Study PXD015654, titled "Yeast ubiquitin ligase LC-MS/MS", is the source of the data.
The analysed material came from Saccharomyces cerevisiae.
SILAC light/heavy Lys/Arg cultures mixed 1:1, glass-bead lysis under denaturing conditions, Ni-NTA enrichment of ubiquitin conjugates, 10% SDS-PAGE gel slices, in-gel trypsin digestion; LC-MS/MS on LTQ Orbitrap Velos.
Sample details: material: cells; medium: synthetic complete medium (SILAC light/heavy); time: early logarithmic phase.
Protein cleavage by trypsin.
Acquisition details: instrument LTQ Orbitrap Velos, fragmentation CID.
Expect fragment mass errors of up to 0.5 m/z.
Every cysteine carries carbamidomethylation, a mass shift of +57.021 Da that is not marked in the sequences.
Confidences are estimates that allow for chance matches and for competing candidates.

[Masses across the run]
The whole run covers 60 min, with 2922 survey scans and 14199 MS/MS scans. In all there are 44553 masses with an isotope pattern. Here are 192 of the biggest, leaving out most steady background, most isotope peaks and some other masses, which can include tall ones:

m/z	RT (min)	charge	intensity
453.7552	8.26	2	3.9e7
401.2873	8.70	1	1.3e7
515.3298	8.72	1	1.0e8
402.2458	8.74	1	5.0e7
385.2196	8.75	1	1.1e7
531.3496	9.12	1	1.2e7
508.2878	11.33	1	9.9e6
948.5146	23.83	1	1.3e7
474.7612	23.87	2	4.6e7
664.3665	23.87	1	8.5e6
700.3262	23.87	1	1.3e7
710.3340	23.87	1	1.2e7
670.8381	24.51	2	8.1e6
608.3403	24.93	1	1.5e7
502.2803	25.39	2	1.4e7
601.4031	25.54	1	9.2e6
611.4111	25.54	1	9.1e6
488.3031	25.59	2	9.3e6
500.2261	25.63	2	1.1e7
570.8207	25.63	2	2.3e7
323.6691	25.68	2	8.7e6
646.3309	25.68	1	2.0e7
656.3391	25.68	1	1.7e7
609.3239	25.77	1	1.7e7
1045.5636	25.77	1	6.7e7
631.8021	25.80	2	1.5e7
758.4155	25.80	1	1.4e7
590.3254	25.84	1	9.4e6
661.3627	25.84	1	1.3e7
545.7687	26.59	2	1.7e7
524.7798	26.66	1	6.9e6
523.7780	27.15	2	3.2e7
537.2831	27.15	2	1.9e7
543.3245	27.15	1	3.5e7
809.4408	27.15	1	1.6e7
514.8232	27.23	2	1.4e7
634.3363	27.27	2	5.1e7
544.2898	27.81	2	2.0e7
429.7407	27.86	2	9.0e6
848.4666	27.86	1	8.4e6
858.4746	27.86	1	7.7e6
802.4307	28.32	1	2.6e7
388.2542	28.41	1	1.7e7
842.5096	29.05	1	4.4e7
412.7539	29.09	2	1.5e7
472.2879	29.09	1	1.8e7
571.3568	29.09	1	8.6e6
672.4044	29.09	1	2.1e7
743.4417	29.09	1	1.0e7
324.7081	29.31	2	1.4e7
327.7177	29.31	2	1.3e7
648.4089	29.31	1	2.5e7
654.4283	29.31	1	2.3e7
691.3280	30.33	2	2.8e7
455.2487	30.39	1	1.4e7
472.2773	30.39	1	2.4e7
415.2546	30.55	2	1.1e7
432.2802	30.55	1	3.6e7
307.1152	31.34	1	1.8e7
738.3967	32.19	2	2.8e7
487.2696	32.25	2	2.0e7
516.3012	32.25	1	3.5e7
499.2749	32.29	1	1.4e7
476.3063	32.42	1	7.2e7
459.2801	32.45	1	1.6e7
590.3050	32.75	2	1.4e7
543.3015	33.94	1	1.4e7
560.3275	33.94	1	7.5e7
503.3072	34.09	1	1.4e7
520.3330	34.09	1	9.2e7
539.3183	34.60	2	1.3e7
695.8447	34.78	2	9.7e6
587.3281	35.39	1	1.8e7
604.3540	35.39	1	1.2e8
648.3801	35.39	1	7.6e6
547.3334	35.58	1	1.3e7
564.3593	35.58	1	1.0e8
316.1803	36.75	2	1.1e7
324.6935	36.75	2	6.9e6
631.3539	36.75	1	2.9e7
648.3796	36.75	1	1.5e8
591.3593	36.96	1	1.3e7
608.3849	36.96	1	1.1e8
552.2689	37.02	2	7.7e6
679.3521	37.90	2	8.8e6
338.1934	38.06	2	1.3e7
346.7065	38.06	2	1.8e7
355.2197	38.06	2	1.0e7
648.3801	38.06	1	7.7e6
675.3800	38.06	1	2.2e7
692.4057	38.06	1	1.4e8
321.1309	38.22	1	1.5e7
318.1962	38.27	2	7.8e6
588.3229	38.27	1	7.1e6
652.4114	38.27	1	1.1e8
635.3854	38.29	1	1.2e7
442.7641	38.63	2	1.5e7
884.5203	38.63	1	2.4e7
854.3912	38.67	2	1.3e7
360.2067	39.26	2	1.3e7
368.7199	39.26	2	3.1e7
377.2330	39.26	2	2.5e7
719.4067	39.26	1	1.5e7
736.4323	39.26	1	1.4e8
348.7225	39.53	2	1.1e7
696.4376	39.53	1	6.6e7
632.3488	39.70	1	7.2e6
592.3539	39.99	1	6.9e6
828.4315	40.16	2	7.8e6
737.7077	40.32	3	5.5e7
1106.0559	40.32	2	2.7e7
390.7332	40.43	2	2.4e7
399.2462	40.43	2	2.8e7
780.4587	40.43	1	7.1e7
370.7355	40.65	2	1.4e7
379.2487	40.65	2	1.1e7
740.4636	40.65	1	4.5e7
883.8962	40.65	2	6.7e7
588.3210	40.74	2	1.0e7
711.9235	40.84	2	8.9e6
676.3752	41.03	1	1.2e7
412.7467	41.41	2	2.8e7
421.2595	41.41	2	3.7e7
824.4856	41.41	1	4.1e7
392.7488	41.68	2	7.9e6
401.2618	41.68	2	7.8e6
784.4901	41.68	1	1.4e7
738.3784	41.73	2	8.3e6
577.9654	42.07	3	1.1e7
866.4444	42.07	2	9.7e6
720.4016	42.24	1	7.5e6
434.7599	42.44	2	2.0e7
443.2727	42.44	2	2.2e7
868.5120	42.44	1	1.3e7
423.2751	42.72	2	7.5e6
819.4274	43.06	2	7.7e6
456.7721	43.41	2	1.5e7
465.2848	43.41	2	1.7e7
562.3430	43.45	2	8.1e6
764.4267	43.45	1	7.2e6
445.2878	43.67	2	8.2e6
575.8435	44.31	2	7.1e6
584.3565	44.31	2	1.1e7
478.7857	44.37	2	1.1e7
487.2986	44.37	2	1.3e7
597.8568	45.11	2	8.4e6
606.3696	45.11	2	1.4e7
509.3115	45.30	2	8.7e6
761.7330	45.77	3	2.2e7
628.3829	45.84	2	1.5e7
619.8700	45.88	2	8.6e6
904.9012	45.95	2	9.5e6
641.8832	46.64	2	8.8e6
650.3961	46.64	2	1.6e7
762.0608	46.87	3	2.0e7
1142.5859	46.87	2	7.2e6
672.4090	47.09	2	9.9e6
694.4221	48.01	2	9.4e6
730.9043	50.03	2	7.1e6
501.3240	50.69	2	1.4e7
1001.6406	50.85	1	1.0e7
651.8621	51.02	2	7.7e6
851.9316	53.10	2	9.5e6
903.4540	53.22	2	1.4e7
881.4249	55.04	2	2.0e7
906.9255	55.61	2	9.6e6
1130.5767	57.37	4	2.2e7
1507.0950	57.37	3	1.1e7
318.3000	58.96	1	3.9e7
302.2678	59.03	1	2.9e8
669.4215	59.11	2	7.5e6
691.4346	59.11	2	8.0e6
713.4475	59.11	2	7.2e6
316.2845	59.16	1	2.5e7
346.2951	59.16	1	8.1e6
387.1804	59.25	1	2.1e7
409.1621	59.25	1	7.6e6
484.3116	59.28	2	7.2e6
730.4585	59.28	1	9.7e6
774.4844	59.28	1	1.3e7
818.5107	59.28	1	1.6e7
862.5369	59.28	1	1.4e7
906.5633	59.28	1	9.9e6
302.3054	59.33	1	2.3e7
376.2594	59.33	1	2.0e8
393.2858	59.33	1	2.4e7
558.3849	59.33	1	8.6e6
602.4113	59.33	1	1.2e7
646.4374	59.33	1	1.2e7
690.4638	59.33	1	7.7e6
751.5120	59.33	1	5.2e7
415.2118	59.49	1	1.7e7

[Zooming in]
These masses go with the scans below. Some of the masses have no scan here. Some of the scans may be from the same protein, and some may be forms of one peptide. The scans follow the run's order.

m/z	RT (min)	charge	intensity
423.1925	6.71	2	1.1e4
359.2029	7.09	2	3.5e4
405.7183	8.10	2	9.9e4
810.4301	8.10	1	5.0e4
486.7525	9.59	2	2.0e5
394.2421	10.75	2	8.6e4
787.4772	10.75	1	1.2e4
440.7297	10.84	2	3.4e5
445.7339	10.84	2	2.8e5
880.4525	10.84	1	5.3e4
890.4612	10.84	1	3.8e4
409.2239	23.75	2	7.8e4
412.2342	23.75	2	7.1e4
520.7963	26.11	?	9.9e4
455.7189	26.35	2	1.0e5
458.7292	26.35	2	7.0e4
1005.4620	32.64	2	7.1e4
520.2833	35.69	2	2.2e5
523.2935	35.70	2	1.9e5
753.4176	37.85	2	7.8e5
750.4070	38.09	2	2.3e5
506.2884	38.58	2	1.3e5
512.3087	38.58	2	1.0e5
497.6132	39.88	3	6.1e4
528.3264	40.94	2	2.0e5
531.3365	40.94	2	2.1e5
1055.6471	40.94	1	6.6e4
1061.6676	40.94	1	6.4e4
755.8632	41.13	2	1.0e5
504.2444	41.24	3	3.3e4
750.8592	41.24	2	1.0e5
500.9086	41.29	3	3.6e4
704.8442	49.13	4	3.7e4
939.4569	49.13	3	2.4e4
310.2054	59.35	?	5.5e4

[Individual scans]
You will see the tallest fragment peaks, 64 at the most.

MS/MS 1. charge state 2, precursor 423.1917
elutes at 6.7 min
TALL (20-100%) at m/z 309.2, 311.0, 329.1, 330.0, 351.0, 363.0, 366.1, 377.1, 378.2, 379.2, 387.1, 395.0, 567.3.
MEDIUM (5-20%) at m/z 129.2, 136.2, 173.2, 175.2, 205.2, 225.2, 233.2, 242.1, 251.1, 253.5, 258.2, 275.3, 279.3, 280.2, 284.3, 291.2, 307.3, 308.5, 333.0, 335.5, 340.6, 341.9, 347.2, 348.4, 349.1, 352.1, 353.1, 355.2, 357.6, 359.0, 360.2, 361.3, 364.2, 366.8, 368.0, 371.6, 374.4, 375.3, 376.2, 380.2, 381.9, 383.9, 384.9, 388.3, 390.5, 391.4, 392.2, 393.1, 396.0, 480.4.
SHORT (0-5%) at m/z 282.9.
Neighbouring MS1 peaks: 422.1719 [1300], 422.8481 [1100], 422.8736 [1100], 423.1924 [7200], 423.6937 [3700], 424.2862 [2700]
Hits:
* YDSTHGR[Label:13C(6)15N(4)], 60%
Protein: Glyceraldehyde-3-phosphate dehydrogenase 3 (TDH3, P00359) (or a close relative), if the peptide is right
Peak assignments: b3 (366.1), y5 (567.3), y3-H2O (361.3), y6^2+ (341.9), a2 (251.1), y5^2+ (284.3), y2 (242.1)

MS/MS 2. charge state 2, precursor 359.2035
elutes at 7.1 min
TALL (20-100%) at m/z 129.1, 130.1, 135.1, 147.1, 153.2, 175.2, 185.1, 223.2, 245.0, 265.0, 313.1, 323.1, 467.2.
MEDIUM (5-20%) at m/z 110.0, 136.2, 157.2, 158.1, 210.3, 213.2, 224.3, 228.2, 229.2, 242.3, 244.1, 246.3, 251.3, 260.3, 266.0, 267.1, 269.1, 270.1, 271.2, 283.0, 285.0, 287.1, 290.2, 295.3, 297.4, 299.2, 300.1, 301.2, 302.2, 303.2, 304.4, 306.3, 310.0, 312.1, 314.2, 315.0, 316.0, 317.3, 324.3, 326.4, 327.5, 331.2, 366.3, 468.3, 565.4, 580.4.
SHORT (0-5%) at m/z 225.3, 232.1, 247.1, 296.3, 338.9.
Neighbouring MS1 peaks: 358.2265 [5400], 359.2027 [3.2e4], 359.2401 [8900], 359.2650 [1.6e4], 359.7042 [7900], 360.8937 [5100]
Hits:
* HIDAGAK[Label:13C(6)], 55%
Protein: Glyceraldehyde-3-phosphate dehydrogenase 3 (TDH3, P00359) (or a close relative), if the peptide is right
Peak assignments: a2 (223.2), y1 (153.2), y5 (467.2), y1-H2O (135.1), b2 (251.3), y6 (580.4), b3 (366.3), b6 (565.4), y5 13C (468.3)

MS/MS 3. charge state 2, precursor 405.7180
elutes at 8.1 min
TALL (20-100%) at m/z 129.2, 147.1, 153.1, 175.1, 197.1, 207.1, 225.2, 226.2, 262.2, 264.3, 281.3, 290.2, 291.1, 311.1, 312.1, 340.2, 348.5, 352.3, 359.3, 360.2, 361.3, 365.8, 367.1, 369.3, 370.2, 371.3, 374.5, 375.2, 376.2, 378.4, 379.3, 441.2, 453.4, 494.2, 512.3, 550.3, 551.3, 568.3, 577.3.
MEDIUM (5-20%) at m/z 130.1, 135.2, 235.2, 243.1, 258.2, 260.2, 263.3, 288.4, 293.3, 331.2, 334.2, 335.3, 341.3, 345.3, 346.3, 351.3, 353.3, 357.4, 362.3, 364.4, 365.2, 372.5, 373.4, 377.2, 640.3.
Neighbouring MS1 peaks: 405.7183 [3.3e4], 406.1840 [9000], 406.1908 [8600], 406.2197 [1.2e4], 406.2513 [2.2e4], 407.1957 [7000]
Hits:
* ELDTAQK[Label:13C(6)], 99%
Protein: Glyceraldehyde-3-phosphate dehydrogenase 3 (TDH3, P00359) (or a close relative)
Peak assignments: y3 (352.3), b2-H2O (225.2), y5 (568.3), b3-H2O (340.2), y1 (153.1), y2 (281.3), y4 (453.4), b5-H2O (512.3), y5-H2O (550.3), b6-H2O (640.3), y1-H2O (135.2), b2 (243.1), y3 13C (353.3)

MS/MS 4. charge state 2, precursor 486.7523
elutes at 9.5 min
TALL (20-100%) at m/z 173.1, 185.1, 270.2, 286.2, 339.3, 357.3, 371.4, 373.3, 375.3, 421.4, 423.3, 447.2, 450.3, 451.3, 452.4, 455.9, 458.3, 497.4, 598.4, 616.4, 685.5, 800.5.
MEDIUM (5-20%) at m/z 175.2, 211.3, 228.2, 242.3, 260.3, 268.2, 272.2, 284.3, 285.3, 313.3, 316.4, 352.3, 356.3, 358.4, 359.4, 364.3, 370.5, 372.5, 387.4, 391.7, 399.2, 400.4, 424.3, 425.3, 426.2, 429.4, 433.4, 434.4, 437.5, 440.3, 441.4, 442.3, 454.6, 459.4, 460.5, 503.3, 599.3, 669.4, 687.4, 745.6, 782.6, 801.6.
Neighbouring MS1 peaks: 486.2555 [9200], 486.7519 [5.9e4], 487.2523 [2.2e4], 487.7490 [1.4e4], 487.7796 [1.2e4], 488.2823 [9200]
Hits:
* ATDSQLATR[Label:13C(6)15N(4)], 99%
Protein: V-type proton ATPase subunit H (VMA13, P41807)
Peak assignments: y3 (357.3), y7 (800.5), y2 (286.2), y8^2+ (451.3), y6 (685.5), b2 (173.1), y5 (598.4), b6 (616.4), b3-H2O (270.2), b4 (375.3), y1 (185.1), y7 13C (801.6), y2-H2O (268.2), b5 (503.3), b7 (687.4), b7-H2O (669.4), y3 13C (358.4)

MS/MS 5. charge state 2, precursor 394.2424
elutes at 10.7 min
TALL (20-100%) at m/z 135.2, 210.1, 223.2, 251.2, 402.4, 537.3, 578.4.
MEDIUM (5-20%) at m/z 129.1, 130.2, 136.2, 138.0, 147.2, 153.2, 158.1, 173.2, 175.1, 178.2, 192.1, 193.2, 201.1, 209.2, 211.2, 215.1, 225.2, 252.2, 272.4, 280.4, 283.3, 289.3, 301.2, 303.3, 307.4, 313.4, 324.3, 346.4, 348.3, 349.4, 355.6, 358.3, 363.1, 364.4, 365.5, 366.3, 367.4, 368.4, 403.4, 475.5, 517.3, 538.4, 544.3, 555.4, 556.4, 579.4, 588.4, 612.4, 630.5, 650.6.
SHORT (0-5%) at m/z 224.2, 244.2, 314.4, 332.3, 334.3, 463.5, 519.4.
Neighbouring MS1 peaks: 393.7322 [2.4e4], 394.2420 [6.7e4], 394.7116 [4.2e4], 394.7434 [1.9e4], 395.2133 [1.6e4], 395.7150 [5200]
Hits:
* HIIVDGK[Label:13C(6)], 99%
Protein: Glyceraldehyde-3-phosphate dehydrogenase 3 (TDH3, P00359)
Peak assignments: y2 (210.1), b5 (578.4), y5 (537.3), b2 (251.2), a2 (223.2), y1-H2O (135.2), y2-H2O (192.1), b5 13C (579.4), y6 (650.6), b3 (364.4), y5 13C (538.4), y1 (153.2), y5-H2O (519.4)

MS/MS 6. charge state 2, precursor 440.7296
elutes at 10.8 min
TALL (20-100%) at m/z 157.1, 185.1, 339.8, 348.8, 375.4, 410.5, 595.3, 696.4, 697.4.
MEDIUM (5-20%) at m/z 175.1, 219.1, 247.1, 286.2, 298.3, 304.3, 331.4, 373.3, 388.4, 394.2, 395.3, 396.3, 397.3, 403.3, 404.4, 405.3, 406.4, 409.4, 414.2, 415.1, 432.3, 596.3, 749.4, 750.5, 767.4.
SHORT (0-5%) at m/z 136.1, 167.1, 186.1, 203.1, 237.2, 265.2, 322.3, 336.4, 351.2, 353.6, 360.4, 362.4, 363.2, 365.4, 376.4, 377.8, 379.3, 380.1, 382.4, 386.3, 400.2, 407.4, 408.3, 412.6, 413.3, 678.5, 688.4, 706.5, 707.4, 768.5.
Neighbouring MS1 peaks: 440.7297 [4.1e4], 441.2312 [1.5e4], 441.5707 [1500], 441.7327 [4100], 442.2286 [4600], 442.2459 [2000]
Hits:
* IATYQER, 99%
Protein: Glyceraldehyde-3-phosphate dehydrogenase 3 (TDH3, P00359) (or a close relative)
Peak assignments: y5 (696.4), y5-H2O^2+ (339.8), b2 (185.1), y6-H2O^2+ (375.4), y4 (595.3), y1-H2O or a2 (157.1), y5^2+ (348.8), y5 13C (697.4), y6-H2O (749.4), y2 (304.3), y6 (767.4), y1 (175.1), y6-H2O 13C (750.5), b3 (286.2), y4 13C (596.3), y6 13C (768.5), b6 (706.5), Imm-Y (136.1), b6-H2O (688.4), b2-H2O (167.1)

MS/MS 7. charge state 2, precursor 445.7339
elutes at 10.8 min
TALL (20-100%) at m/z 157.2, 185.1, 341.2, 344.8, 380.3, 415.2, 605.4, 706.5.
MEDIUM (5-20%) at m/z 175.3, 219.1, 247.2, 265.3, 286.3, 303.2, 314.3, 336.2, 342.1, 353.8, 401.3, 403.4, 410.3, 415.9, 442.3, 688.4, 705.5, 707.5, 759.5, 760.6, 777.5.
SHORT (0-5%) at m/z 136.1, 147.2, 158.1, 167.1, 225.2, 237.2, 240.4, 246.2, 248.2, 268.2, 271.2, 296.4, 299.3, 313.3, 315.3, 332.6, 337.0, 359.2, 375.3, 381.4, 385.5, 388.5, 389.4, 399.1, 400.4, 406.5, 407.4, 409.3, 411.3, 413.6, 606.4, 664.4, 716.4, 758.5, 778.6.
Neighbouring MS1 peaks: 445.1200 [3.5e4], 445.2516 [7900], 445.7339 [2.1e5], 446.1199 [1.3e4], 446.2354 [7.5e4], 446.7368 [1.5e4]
Against scan 6, this peptide measures about 10.01 Da heavier. The peaks in common include scan 6's b3. Moved by the same mass, divided by the ion's charge: that scan's y2 to 314.3, y4 to 605.4, y5 to 706.5, y5^2+ to 353.8, y6 to 777.5.
Hits:
* IATYQER[Label:13C(6)15N(4)], 99%
Protein: Glyceraldehyde-3-phosphate dehydrogenase 3 (TDH3, P00359) (or a close relative)
Peak assignments: y5 (706.5), y1 or b2 (185.1), y6-H2O^2+ (380.3), y4 (605.4), a2 (157.2), y5^2+ (353.8), y6-H2O (759.5), y6 (777.5), y2 (314.3), y3 (442.3), y5 13C (707.5), b3 (286.3), y4^2+ (303.2), y6-H2O 13C (760.6), b3-H2O (268.2), y4 13C (606.4), Imm-Y (136.1), y6 13C (778.6)

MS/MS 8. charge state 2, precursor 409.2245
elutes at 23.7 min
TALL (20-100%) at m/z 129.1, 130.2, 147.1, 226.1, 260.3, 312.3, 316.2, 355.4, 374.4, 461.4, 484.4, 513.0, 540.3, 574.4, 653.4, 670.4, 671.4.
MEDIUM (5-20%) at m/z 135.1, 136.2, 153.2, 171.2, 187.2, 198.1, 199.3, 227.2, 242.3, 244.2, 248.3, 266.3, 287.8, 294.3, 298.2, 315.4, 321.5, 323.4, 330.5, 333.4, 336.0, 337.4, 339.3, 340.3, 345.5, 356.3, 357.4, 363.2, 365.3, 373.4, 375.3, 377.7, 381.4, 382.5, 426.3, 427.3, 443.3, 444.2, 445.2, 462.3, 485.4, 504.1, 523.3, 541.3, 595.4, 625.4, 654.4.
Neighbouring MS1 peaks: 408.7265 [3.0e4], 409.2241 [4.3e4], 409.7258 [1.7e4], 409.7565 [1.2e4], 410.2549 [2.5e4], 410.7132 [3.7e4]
Hits:
* QDISNLK, 99%
Protein: V-type proton ATPase subunit H (VMA13, P41807)
Peak assignments: y4 (461.4), y2 (260.3), y3 (374.4), y5 (574.4), b6-H2O (653.4), b5-H2O (540.3), y1 (147.1), b2-H2O (226.1), b3-NH3 (340.3), b4-NH3 (427.3), y5^2+ (287.8), y2-H2O (242.3), y4 13C (462.3), b4-H2O (426.3), b4 (444.2), b2 (244.2), b3-H2O (339.3), y3 13C (375.3), y6^2+ (345.5), y4-H2O (443.3)

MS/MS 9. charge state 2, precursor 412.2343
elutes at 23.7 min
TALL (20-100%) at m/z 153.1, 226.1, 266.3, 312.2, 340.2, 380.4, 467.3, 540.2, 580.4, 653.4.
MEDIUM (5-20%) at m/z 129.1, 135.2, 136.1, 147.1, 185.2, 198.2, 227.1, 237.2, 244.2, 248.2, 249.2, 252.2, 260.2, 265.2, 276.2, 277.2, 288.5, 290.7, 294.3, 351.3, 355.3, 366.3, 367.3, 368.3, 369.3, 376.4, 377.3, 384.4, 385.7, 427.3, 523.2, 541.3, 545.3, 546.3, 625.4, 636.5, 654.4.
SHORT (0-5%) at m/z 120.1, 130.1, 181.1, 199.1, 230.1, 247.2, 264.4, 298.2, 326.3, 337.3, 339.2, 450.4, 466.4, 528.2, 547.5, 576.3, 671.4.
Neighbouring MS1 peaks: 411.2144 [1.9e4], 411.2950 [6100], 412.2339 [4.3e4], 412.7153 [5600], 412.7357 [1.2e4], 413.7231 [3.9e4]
Relative to scan 8, the neutral mass is about 6.02 Da heavier. Shared peaks include that scan's b2. Moved by the same mass: that scan's y1 to 153.1, y2 to 266.3, y3 to 380.4, y4 to 467.3, y5 to 580.4.
Hits:
* QDISNLK[Label:13C(6)], 99%
Protein: V-type proton ATPase subunit H (VMA13, P41807)
Peak assignments: y4 (467.3), y5 (580.4), y2 (266.3), y3 (380.4), b2-H2O (226.1), b5-H2O (540.2), b3-NH3 (340.2), y1 (153.1), b6-H2O (653.4), y1-H2O (135.2), y2-H2O (248.2), y5^2+ (290.7), b6-H2O 13C (654.4), b4-NH3 (427.3), b2 (244.2), b6 (671.4), b3-H2O (339.2), y4-NH3 (450.4)

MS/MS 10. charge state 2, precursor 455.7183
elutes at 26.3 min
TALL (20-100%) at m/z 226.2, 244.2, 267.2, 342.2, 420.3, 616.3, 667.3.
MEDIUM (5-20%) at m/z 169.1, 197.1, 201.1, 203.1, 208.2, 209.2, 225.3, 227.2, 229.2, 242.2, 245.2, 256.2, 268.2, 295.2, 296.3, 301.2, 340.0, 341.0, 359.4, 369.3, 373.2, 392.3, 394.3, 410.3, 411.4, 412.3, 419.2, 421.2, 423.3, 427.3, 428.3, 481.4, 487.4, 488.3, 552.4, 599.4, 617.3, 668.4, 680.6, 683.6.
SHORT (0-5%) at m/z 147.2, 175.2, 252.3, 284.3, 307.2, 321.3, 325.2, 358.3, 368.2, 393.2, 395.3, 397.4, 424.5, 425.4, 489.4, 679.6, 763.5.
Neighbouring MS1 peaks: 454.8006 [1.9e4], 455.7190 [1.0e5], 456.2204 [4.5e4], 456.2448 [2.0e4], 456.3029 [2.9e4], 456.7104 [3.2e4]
Hits:
* FFQEDPK, 99%
Protein: V-type proton ATPase subunit H (VMA13, P41807)
Peak assignments: y2 (244.2), b5 (667.3), y5 (616.3), a2 (267.2), y2-H2O (226.2), y3-NH3 (342.2), b2 (295.2), b5 13C (668.4), y4 (488.3), y6-H2O^2+ (373.2), y5 13C (617.3), b3 (423.3), b4 (552.4), y3 (359.4), y5-NH3 (599.4), y4 13C (489.4), y1 (147.2), b3 13C (424.5)

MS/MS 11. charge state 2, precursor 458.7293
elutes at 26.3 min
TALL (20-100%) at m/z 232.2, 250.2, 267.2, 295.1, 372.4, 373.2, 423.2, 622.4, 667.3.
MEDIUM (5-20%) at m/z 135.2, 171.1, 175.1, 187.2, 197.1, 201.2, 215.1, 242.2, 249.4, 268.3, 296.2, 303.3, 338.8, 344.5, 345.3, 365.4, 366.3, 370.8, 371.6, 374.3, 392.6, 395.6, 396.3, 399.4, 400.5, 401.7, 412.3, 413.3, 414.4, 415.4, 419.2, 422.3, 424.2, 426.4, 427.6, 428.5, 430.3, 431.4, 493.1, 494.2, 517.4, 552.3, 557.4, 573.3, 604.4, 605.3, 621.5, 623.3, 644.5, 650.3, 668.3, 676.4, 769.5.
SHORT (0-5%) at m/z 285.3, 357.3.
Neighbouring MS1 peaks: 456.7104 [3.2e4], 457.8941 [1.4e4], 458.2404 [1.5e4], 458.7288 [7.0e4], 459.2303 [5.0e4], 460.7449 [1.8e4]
Against scan 10, this peptide measures about 6.02 Da heavier. The peaks in common include that scan's b2, b3, b4 and b5. Moved by the same mass: that scan's y2 to 250.2, y4 to 494.2, y5 to 622.4.
Hits:
* FFQEDPK[Label:13C(6)], 99%
Protein: V-type proton ATPase subunit H (VMA13, P41807)
Peak assignments: y2 (250.2), y5 (622.4), b5 (667.3), a2 (267.2), b2 (295.1), b3 (423.2), y2-H2O (232.2), y4 (494.2), b5 13C (668.3), y5 13C (623.3), y1-H2O (135.2), y5-NH3 (605.3), b3 13C (424.2), b5-NH3 (650.3), y5-H2O (604.4), b4 (552.3), y6 (769.5)

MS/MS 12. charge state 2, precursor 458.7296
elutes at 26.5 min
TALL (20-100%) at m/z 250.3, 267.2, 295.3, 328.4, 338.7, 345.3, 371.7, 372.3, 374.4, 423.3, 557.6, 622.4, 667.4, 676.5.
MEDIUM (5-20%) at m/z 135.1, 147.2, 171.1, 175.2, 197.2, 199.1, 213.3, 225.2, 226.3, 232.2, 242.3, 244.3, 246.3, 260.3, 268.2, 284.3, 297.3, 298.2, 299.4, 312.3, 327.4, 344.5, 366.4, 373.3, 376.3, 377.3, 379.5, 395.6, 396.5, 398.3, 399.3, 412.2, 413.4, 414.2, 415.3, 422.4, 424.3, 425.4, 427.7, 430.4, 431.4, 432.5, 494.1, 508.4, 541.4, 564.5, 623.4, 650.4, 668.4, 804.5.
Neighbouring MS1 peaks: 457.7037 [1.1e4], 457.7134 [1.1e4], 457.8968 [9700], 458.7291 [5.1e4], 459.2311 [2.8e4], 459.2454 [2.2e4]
Same precursor as scan 11 and at about the same time. Shared peaks include that scan's b2, b3, b5, y2 and y5.
Hits:
* FFQEDPK[Label:13C(6)], 85%
Protein: V-type proton ATPase subunit H (VMA13, P41807)
Peak assignments: y2 (250.3), a2 (267.2), y5 (622.4), b5 (667.4), b3 (423.3), b2 (295.3), b5 13C (668.4), b3 13C (424.3), y2-H2O (232.2), y5 13C (623.4), b5-NH3 (650.4)

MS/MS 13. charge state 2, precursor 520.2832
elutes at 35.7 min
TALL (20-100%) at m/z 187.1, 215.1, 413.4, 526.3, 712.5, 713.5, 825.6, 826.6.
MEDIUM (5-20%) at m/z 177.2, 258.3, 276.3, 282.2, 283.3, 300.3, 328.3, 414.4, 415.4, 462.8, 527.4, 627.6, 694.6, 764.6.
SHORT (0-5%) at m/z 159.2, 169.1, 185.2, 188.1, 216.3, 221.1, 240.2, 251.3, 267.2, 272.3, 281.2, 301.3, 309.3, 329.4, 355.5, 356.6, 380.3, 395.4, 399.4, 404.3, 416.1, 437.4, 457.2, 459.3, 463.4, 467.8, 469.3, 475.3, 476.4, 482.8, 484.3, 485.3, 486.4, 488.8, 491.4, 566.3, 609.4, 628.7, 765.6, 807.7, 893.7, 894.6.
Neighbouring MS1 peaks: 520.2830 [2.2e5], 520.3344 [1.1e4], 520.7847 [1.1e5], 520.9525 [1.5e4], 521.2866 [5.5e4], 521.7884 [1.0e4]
Hits:
* DVIWLHEK, 99%
Protein: V-type proton ATPase subunit H (VMA13, P41807)
Peak assignments: y5 (712.5), y3 or y6^2+ (413.4), a2 (187.1), y6 (825.6), b2 (215.1), y5 13C (713.5), y4 (526.3), y6 13C (826.6), b3 (328.3), y2 (276.3), y4 13C (527.4), a3 (300.3), y7^2+ (462.8), y2-H2O (258.3), b6 (764.6), b5 (627.6), b7 (893.7), b6 13C (765.6), a4 (486.4), Imm-W (159.2), b5-H2O (609.4), b7 13C (894.6), b5 13C (628.7)

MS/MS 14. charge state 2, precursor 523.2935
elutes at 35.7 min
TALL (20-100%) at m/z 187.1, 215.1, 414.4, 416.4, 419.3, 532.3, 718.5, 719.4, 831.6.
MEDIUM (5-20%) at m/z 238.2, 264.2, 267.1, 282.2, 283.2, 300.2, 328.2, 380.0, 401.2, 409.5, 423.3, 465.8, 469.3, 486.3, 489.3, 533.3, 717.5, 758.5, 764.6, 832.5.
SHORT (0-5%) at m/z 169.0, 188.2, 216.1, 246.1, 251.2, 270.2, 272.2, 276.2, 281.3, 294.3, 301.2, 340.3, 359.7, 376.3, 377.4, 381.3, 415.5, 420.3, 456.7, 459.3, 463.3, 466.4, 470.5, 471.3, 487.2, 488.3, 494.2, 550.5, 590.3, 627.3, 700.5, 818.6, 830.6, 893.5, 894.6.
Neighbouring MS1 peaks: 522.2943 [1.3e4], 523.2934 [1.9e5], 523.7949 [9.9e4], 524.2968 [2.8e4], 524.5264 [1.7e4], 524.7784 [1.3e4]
Against scan 13, the neutral mass is about 6.02 Da heavier. The peaks in common include that scan's b2, b3, b5, b6 and b7. Shifted by that mass, divided by the ion's charge: scan 13's y2 to 282.2, y4 to 532.3, y5 to 718.5, y6 to 831.6, y7^2+ to 465.8.
Hits:
* DVIWLHEK[Label:13C(6)], 99%
Protein: V-type proton ATPase subunit H (VMA13, P41807)
Peak assignments: y5 (718.5), y6^2+ (416.4), a2 (187.1), y6 (831.6), y4 (532.3), b2 (215.1), y5 13C (719.4), y3 (419.3), y6 13C (832.5), y2 (282.2), b3 (328.2), y7^2+ (465.8), a3 (300.2), y4 13C (533.3), b6 (764.6), y2-H2O (264.2), b7 (893.5), b5 (627.3), y3 13C (420.3), y5-H2O (700.5), b7 13C (894.6)

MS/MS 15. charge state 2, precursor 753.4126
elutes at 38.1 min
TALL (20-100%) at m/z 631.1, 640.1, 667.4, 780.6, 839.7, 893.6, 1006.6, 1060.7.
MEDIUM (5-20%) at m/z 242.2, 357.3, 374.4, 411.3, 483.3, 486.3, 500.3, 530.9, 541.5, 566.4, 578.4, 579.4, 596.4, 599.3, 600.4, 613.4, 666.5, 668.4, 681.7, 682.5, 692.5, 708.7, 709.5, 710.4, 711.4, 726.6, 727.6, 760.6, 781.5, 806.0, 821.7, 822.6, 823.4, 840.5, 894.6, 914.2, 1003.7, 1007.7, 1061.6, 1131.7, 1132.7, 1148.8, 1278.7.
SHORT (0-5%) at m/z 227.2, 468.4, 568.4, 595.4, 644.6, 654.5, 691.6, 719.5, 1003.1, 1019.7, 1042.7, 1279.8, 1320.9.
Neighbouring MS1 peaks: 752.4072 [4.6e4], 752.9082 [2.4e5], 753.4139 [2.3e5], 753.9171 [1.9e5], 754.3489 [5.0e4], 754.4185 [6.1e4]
Hits:
* GQSNLILLPNSTDK[Label:13C(6)], 80%
Protein: D-2-hydroxyglutarate--pyruvate transhydrogenase DLD3 (DLD3, P39976), if the peptide is right
Peak assignments: y6 (667.4), y8 (893.6), y7 (780.6), y9 (1006.6), b8 (839.7), b7-NH3 (709.5), b8-NH3 (822.6), y6 13C (668.4), y8 13C (894.6), y7 13C (781.5), b6 (613.4), b6-NH3 (596.4), b7 (726.6), b5 (500.3), b8 13C (840.5), b5-NH3 (483.3), y9 13C (1007.7), b8-H2O (821.7), b8-NH3 13C (823.4), b6-H2O (595.4), y12 (1320.9)

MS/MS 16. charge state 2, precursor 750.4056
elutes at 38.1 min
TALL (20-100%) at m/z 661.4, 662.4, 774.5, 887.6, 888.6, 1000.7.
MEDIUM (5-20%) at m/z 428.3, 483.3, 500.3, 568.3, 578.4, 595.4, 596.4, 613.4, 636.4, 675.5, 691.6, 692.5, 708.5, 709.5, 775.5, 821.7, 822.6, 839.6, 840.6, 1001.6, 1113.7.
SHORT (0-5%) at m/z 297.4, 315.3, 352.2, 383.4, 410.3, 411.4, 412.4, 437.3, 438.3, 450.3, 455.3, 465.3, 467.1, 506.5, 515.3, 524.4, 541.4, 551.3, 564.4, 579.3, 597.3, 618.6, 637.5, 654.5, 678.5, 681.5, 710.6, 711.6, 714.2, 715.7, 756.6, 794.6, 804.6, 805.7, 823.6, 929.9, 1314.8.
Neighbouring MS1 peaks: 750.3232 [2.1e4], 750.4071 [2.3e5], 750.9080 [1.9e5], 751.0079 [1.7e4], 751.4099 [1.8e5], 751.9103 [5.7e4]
Hits:
* GQSNLILLPNSTDK, 99%
Protein: D-2-hydroxyglutarate--pyruvate transhydrogenase DLD3 (DLD3, P39976)
Peak assignments: y6 (661.4), y8 (887.6), y7 (774.5), y9 (1000.7), y6 13C (662.4), y8 13C (888.6), b8 (839.6), b7-NH3 (709.5), b8-NH3 (822.6), y7 13C (775.5), b6-NH3 (596.4), b6 (613.4), y9 13C (1001.6), b5-NH3 (483.3), b8 13C (840.6), b7-H2O (708.5), b5 (500.3), y10 (1113.7), b6-H2O (595.4), b6-NH3 13C (597.3), b7-NH3 13C (710.6), b8-NH3 13C (823.6), y12 (1314.8), y5 (564.4), y7-H2O (756.6), y4 (450.3)

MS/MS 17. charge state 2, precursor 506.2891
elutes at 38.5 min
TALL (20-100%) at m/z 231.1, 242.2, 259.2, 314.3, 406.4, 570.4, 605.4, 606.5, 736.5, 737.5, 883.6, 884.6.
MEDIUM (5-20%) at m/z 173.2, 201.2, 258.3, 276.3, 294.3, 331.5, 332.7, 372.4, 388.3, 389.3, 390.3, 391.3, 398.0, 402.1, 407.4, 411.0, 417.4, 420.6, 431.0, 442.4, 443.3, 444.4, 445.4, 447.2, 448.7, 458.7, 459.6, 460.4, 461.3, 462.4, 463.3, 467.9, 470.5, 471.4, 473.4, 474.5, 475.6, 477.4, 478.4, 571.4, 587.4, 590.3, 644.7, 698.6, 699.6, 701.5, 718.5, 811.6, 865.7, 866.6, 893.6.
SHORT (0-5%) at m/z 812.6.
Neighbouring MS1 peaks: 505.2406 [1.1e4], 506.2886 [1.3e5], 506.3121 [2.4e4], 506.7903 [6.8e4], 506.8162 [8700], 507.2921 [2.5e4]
Hits:
* KFMPTLFK, 99%
Protein: V-type proton ATPase subunit H (VMA13, P41807)
Peak assignments: y7 (883.6), y5 or b5 (605.4), y6 (736.5), y7 13C (884.6), y6 13C (737.5), b2-NH3 (259.2), y3 (407.4), y2 (294.3), b3-H2O or y3-H2O (389.3), y7^2+ (442.4), b2 (276.3), b6 (718.5), b6-NH3 (701.5), b2-H2O (258.3)

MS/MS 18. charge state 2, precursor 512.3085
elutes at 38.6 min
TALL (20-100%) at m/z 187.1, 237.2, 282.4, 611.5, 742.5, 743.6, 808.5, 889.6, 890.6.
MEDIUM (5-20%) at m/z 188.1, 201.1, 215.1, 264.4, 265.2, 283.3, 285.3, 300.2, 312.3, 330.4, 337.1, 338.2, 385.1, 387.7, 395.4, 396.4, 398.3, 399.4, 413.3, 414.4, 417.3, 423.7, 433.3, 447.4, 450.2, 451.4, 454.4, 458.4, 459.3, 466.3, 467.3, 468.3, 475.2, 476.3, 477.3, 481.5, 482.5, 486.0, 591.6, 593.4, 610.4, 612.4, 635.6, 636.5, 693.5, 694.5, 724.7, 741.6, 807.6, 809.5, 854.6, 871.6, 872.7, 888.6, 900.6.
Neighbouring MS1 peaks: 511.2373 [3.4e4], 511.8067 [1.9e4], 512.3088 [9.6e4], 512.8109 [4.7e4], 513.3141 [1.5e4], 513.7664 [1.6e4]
Hits:
* K[Label:13C(6)]FMPTLFK[Label:13C(6)], 99%
Protein: V-type proton ATPase subunit H (VMA13, P41807)
Peak assignments: y7 (889.6), y5 (611.5), y6 (742.5), y7 13C (890.6), y6 13C (743.6), b2-NH3 (265.2), y5 13C (612.4), y2 (300.2), y3-NH3 or b3-NH3 (396.4), b3 or y3 (413.3), y3-H2O or b3-H2O (395.4), b7 (871.6), b7 13C (872.7), b2-H2O (264.4)

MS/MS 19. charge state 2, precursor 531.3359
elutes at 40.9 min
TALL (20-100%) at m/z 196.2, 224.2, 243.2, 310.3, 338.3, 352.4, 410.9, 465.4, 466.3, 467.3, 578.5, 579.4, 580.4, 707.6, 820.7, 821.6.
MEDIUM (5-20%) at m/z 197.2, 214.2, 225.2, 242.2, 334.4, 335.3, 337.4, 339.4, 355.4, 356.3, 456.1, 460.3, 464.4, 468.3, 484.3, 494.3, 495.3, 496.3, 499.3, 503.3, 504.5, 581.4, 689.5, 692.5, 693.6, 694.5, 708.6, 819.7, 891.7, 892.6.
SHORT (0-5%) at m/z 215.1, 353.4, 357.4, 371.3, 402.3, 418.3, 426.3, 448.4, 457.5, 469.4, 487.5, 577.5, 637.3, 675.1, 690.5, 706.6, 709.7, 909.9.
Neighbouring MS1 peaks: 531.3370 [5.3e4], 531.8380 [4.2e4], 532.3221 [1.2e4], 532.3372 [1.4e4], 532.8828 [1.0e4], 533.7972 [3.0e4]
Hits:
* QLIELLQAK[Label:13C(6)], 99%
Protein: V-type proton ATPase subunit H (VMA13, P41807)
Peak assignments: y7 (820.7), y6 (707.6), y5 (578.5), y4 (465.4), y2 (224.2), b5-NH3 (580.4), y8^2+ or b4-NH3 (467.3), y3 (352.4), y5 13C (579.4), b3-NH3 (338.3), y7 13C (821.6), y7^2+ (410.9), b6-NH3 (693.6), y3-NH3 (335.3), y6 13C (708.6), b2 (242.2), b3-H2O (337.4), y3-H2O (334.4), b3 (355.4), b8-H2O (891.7), b6-H2O (692.5), a2 (214.2), b5-NH3 13C (581.4), b6-NH3 13C (694.5), y6-H2O (689.5), b4 (484.3), y4-NH3 (448.4), y3 13C (353.4)

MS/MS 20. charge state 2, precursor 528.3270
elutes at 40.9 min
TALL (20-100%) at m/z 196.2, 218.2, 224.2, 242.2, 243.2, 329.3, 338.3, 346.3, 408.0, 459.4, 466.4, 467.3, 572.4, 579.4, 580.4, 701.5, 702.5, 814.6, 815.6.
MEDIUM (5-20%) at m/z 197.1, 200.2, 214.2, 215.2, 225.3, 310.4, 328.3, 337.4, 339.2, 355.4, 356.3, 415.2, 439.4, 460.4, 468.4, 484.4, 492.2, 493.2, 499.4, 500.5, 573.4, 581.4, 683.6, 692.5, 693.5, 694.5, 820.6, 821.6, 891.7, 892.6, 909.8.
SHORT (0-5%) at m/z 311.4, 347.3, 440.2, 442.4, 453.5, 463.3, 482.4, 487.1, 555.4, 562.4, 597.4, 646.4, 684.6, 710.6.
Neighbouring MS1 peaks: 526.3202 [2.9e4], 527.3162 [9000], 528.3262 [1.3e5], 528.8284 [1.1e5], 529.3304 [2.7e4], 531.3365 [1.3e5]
Relative to scan 19, this peptide measures about 6.02 Da lighter. Recurring here: scan 19's b2, b3 and b4. Moved by the same mass: that scan's y2 to 218.2, y3 to 346.3, y4 to 459.4, y5 to 572.4, y6 to 701.5.
Hits:
* QLIELLQAK, 99%
Protein: V-type proton ATPase subunit H (VMA13, P41807)
Peak assignments: y6 (701.5), y4 (459.4), y5 (572.4), y7 (814.6), b2-H2O (224.2), y3 (346.3), b4-NH3 (467.3), b5-NH3 (580.4), b3-NH3 (338.3), y7^2+ (408.0), y6 13C (702.5), b4-H2O (466.4), b5-H2O (579.4), y7 13C (815.6), y2 (218.2), b2 (242.2), y3-NH3 (329.3), y5 13C (573.4), y3-H2O (328.3), b6-NH3 (693.5), y4 13C (460.4), b6-H2O (692.5), b7-H2O (820.6), a2 (214.2), b3 (355.4), b8-H2O (891.7), b5-NH3 13C (581.4), b4 (484.4), b4-NH3 13C (468.4), b6-NH3 13C (694.5), y2-H2O (200.2), y4-NH3 (442.4), b6 (710.6), b5 (597.4), y5-NH3 (555.4)

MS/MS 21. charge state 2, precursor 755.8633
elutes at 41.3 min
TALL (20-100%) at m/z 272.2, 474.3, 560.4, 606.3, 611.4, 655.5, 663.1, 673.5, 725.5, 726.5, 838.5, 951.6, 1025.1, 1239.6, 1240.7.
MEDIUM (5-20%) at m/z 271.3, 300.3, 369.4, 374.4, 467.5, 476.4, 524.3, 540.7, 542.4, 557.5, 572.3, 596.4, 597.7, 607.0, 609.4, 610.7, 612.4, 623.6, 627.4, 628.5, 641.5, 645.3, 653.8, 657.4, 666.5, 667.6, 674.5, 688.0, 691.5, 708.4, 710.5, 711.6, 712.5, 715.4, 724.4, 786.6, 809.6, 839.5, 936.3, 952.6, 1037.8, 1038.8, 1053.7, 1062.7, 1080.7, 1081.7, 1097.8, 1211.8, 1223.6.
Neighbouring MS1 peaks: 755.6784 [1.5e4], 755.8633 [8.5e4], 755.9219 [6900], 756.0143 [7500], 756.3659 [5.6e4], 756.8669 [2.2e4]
Hits:
* ADIMELLNHSDSR[Label:13C(6)15N(4)], 99%
Protein: V-type proton ATPase subunit H (VMA13, P41807)
Peak assignments: y6 (725.5), y2 or a3 (272.2), y11^2+ (663.1), y7 (838.5), y5 (611.4), b11 (1239.6), y8 (951.6), y10^2+ (606.3), y6 13C (726.5), b6 (673.5), y4 (474.3), b5 (560.4), b11 13C (1240.7), y9 (1080.7), y7 13C (839.5), y8 13C (952.6), y9 13C (1081.7), y8^2+ (476.4), b5-H2O (542.4), y9-H2O (1062.7), y6-NH3 (708.4), b3 (300.3), y5 13C (612.4), y10 (1211.8), b6 13C (674.5), b7 (786.6)

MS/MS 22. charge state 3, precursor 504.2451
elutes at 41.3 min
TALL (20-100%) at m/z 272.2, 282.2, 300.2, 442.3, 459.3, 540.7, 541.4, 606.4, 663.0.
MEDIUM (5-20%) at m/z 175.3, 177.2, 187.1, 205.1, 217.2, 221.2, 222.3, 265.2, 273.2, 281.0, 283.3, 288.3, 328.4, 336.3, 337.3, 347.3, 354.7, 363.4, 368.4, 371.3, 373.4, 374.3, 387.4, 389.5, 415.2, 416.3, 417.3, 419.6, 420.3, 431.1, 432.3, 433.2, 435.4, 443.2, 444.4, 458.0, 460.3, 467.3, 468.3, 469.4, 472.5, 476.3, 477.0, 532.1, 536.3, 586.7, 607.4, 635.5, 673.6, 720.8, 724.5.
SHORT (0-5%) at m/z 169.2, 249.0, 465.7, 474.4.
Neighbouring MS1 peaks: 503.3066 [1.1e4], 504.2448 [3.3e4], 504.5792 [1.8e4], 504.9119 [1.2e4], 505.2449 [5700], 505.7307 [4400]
The same neutral mass as scan 21, in a different charge state and at about the same time. Shared peaks include scan 21's b3, y4, y8^2+, y10^2+ and y11^2+.
Hits:
* ADIMELLNHSDSR[Label:13C(6)15N(4)], 99%
Protein: V-type proton ATPase subunit H (VMA13, P41807)
Peak assignments: y10^2+ (606.4), y11^2+ (663.0), y9^2+ (540.7), b3-H2O (282.2), b3 (300.2), y2 (272.2), b2 (187.1), y7^2+ (419.6), y8^2+ (476.3), b4 (431.1), b6-H2O^2+ (328.4), y6^2+ (363.4), y3 (387.4), y4 (474.4)

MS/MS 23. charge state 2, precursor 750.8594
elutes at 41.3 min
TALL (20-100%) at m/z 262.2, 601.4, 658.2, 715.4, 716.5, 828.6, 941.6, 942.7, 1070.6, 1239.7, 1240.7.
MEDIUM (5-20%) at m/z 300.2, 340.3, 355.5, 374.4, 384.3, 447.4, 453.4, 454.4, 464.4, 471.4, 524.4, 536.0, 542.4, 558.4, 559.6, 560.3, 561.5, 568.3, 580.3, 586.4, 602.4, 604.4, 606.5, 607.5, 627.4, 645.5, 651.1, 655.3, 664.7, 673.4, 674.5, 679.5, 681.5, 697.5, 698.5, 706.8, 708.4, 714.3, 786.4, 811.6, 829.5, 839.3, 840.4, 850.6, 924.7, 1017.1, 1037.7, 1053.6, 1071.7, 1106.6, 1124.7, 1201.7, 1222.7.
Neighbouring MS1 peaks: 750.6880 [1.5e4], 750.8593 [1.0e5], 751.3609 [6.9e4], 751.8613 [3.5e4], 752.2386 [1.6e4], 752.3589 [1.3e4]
Compared with scan 21, the neutral mass is about 10.01 Da lighter. Shared peaks include scan 21's b3, b5, b6, b7 and b11. Shifted by that mass: that scan's y4 to 464.4, y5 to 601.4, y6 to 715.4, y7 to 828.6, y8 to 941.6.
Hits:
* ADIMELLNHSDSR, 99%
Protein: V-type proton ATPase subunit H (VMA13, P41807)
Peak assignments: y6 (715.4), y2 (262.2), y7 (828.6), y8 (941.6), y11^2+ (658.2), y5 (601.4), b11 (1239.7), y9 (1070.6), y6 13C (716.5), y8 13C (942.7), b11 13C (1240.7), b6 (673.4), y7 13C (829.5), b5 (560.3), y4 (464.4), y9-NH3 (1053.6), b9 (1037.7), b5-H2O (542.4), y8^2+ (471.4), b7 (786.4), y10 (1201.7), y9 13C (1071.7), b6 13C (674.5), y9^2+ (536.0), y7-NH3 (811.6), y4-NH3 (447.4), b11-NH3 (1222.7), b3 (300.2), b10 (1124.7), b10-H2O (1106.6), y5 13C (602.4), a6 (645.5)

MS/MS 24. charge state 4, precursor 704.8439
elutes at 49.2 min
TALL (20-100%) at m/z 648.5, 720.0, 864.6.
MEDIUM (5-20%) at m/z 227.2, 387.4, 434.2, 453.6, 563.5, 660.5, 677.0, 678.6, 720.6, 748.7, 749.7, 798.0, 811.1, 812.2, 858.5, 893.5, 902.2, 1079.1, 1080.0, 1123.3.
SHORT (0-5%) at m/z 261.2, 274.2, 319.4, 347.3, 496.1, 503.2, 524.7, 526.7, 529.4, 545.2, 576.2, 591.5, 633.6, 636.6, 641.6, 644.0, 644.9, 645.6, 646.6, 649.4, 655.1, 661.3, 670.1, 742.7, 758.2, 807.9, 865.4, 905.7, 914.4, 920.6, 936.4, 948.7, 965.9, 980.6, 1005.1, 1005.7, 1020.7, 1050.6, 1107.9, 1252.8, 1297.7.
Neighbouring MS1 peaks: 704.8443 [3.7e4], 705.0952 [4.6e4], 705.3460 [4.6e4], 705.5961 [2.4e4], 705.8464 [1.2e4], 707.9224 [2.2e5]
Hits:
* LLCWSPPHVDNGFWSDNIDEFK[Label:13C(6)]K[Label:13C(6)], 99%
Protein: V-type proton ATPase subunit H (VMA13, P41807)
Peak assignments: y18^3+ (720.0), y20^3+ (811.1), y18^2+ (1079.1), y22^3+ (902.2), b3 (387.4), y3 (434.2), y5 (678.6), b2 (227.2), y4 (563.5), y8 (1020.7), y7 (905.7)

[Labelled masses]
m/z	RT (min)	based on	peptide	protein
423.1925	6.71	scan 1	YDSTHGR[Label:13C(6)15N(4)] (uncertain)	TDH3 (or a close relative), if the peptide is right
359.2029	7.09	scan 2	HIDAGAK[Label:13C(6)] (uncertain)	TDH3 (or a close relative), if the peptide is right
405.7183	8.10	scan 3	ELDTAQK[Label:13C(6)]	TDH3 (or a close relative)
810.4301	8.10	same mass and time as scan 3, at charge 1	ELDTAQK[Label:13C(6)]	TDH3 (or a close relative)
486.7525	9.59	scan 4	ATDSQLATR[Label:13C(6)15N(4)]	VMA13
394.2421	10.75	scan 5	HIIVDGK[Label:13C(6)]	TDH3
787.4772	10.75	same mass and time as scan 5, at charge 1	HIIVDGK[Label:13C(6)]	TDH3
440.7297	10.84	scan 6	IATYQER	TDH3 (or a close relative)
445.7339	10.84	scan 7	IATYQER[Label:13C(6)15N(4)]	TDH3 (or a close relative)
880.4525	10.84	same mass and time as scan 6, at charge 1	IATYQER	TDH3 (or a close relative)
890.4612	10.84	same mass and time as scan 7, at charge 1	IATYQER[Label:13C(6)15N(4)]	TDH3 (or a close relative)
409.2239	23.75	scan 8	QDISNLK	VMA13
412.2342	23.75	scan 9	QDISNLK[Label:13C(6)]	VMA13
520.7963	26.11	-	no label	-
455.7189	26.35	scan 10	FFQEDPK	VMA13
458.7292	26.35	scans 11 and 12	FFQEDPK[Label:13C(6)]	VMA13
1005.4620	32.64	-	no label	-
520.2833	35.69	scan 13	DVIWLHEK	VMA13
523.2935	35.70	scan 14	DVIWLHEK[Label:13C(6)]	VMA13
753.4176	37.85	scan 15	GQSNLILLPNSTDK[Label:13C(6)] (uncertain)	DLD3, if the peptide is right
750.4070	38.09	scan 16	GQSNLILLPNSTDK	DLD3
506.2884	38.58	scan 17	KFMPTLFK	VMA13
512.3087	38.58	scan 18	K[Label:13C(6)]FMPTLFK[Label:13C(6)]	VMA13
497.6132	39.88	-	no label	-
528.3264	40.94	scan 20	QLIELLQAK	VMA13
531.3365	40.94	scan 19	QLIELLQAK[Label:13C(6)]	VMA13
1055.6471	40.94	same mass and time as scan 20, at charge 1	QLIELLQAK	VMA13
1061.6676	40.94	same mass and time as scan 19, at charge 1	QLIELLQAK[Label:13C(6)]	VMA13
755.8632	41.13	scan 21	ADIMELLNHSDSR[Label:13C(6)15N(4)]	VMA13
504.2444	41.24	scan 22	ADIMELLNHSDSR[Label:13C(6)15N(4)]	VMA13
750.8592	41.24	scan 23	ADIMELLNHSDSR	VMA13
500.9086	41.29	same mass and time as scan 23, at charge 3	ADIMELLNHSDSR	VMA13
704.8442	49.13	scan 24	LLCWSPPHVDNGFWSDNIDEFK[Label:13C(6)]K[Label:13C(6)]	VMA13
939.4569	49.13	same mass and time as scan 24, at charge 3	LLCWSPPHVDNGFWSDNIDEFK[Label:13C(6)]K[Label:13C(6)]	VMA13
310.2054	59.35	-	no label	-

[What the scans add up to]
- Scans 3, 5, 6 and 7: 3 peptides of Glyceraldehyde-3-phosphate dehydrogenase 3 (TDH3, P00359). These scans cover residues 64-70, 72-78 and 102-108 of its 332 residues. 2 of the peptides could also come from a close relative. Scans 1 and 2 may belong here too.
- Scans 4, 8, 9, 10, 11, 12, 13, 14, 17, 18, 19, 20, 21, 22, 23 and 24: 8 peptides of V-type proton ATPase subunit H (VMA13, P41807). These scans cover residues 116-122, 201-216, 221-229, 337-343, 367-389, 397-405 and 448-460 of its 478 residues.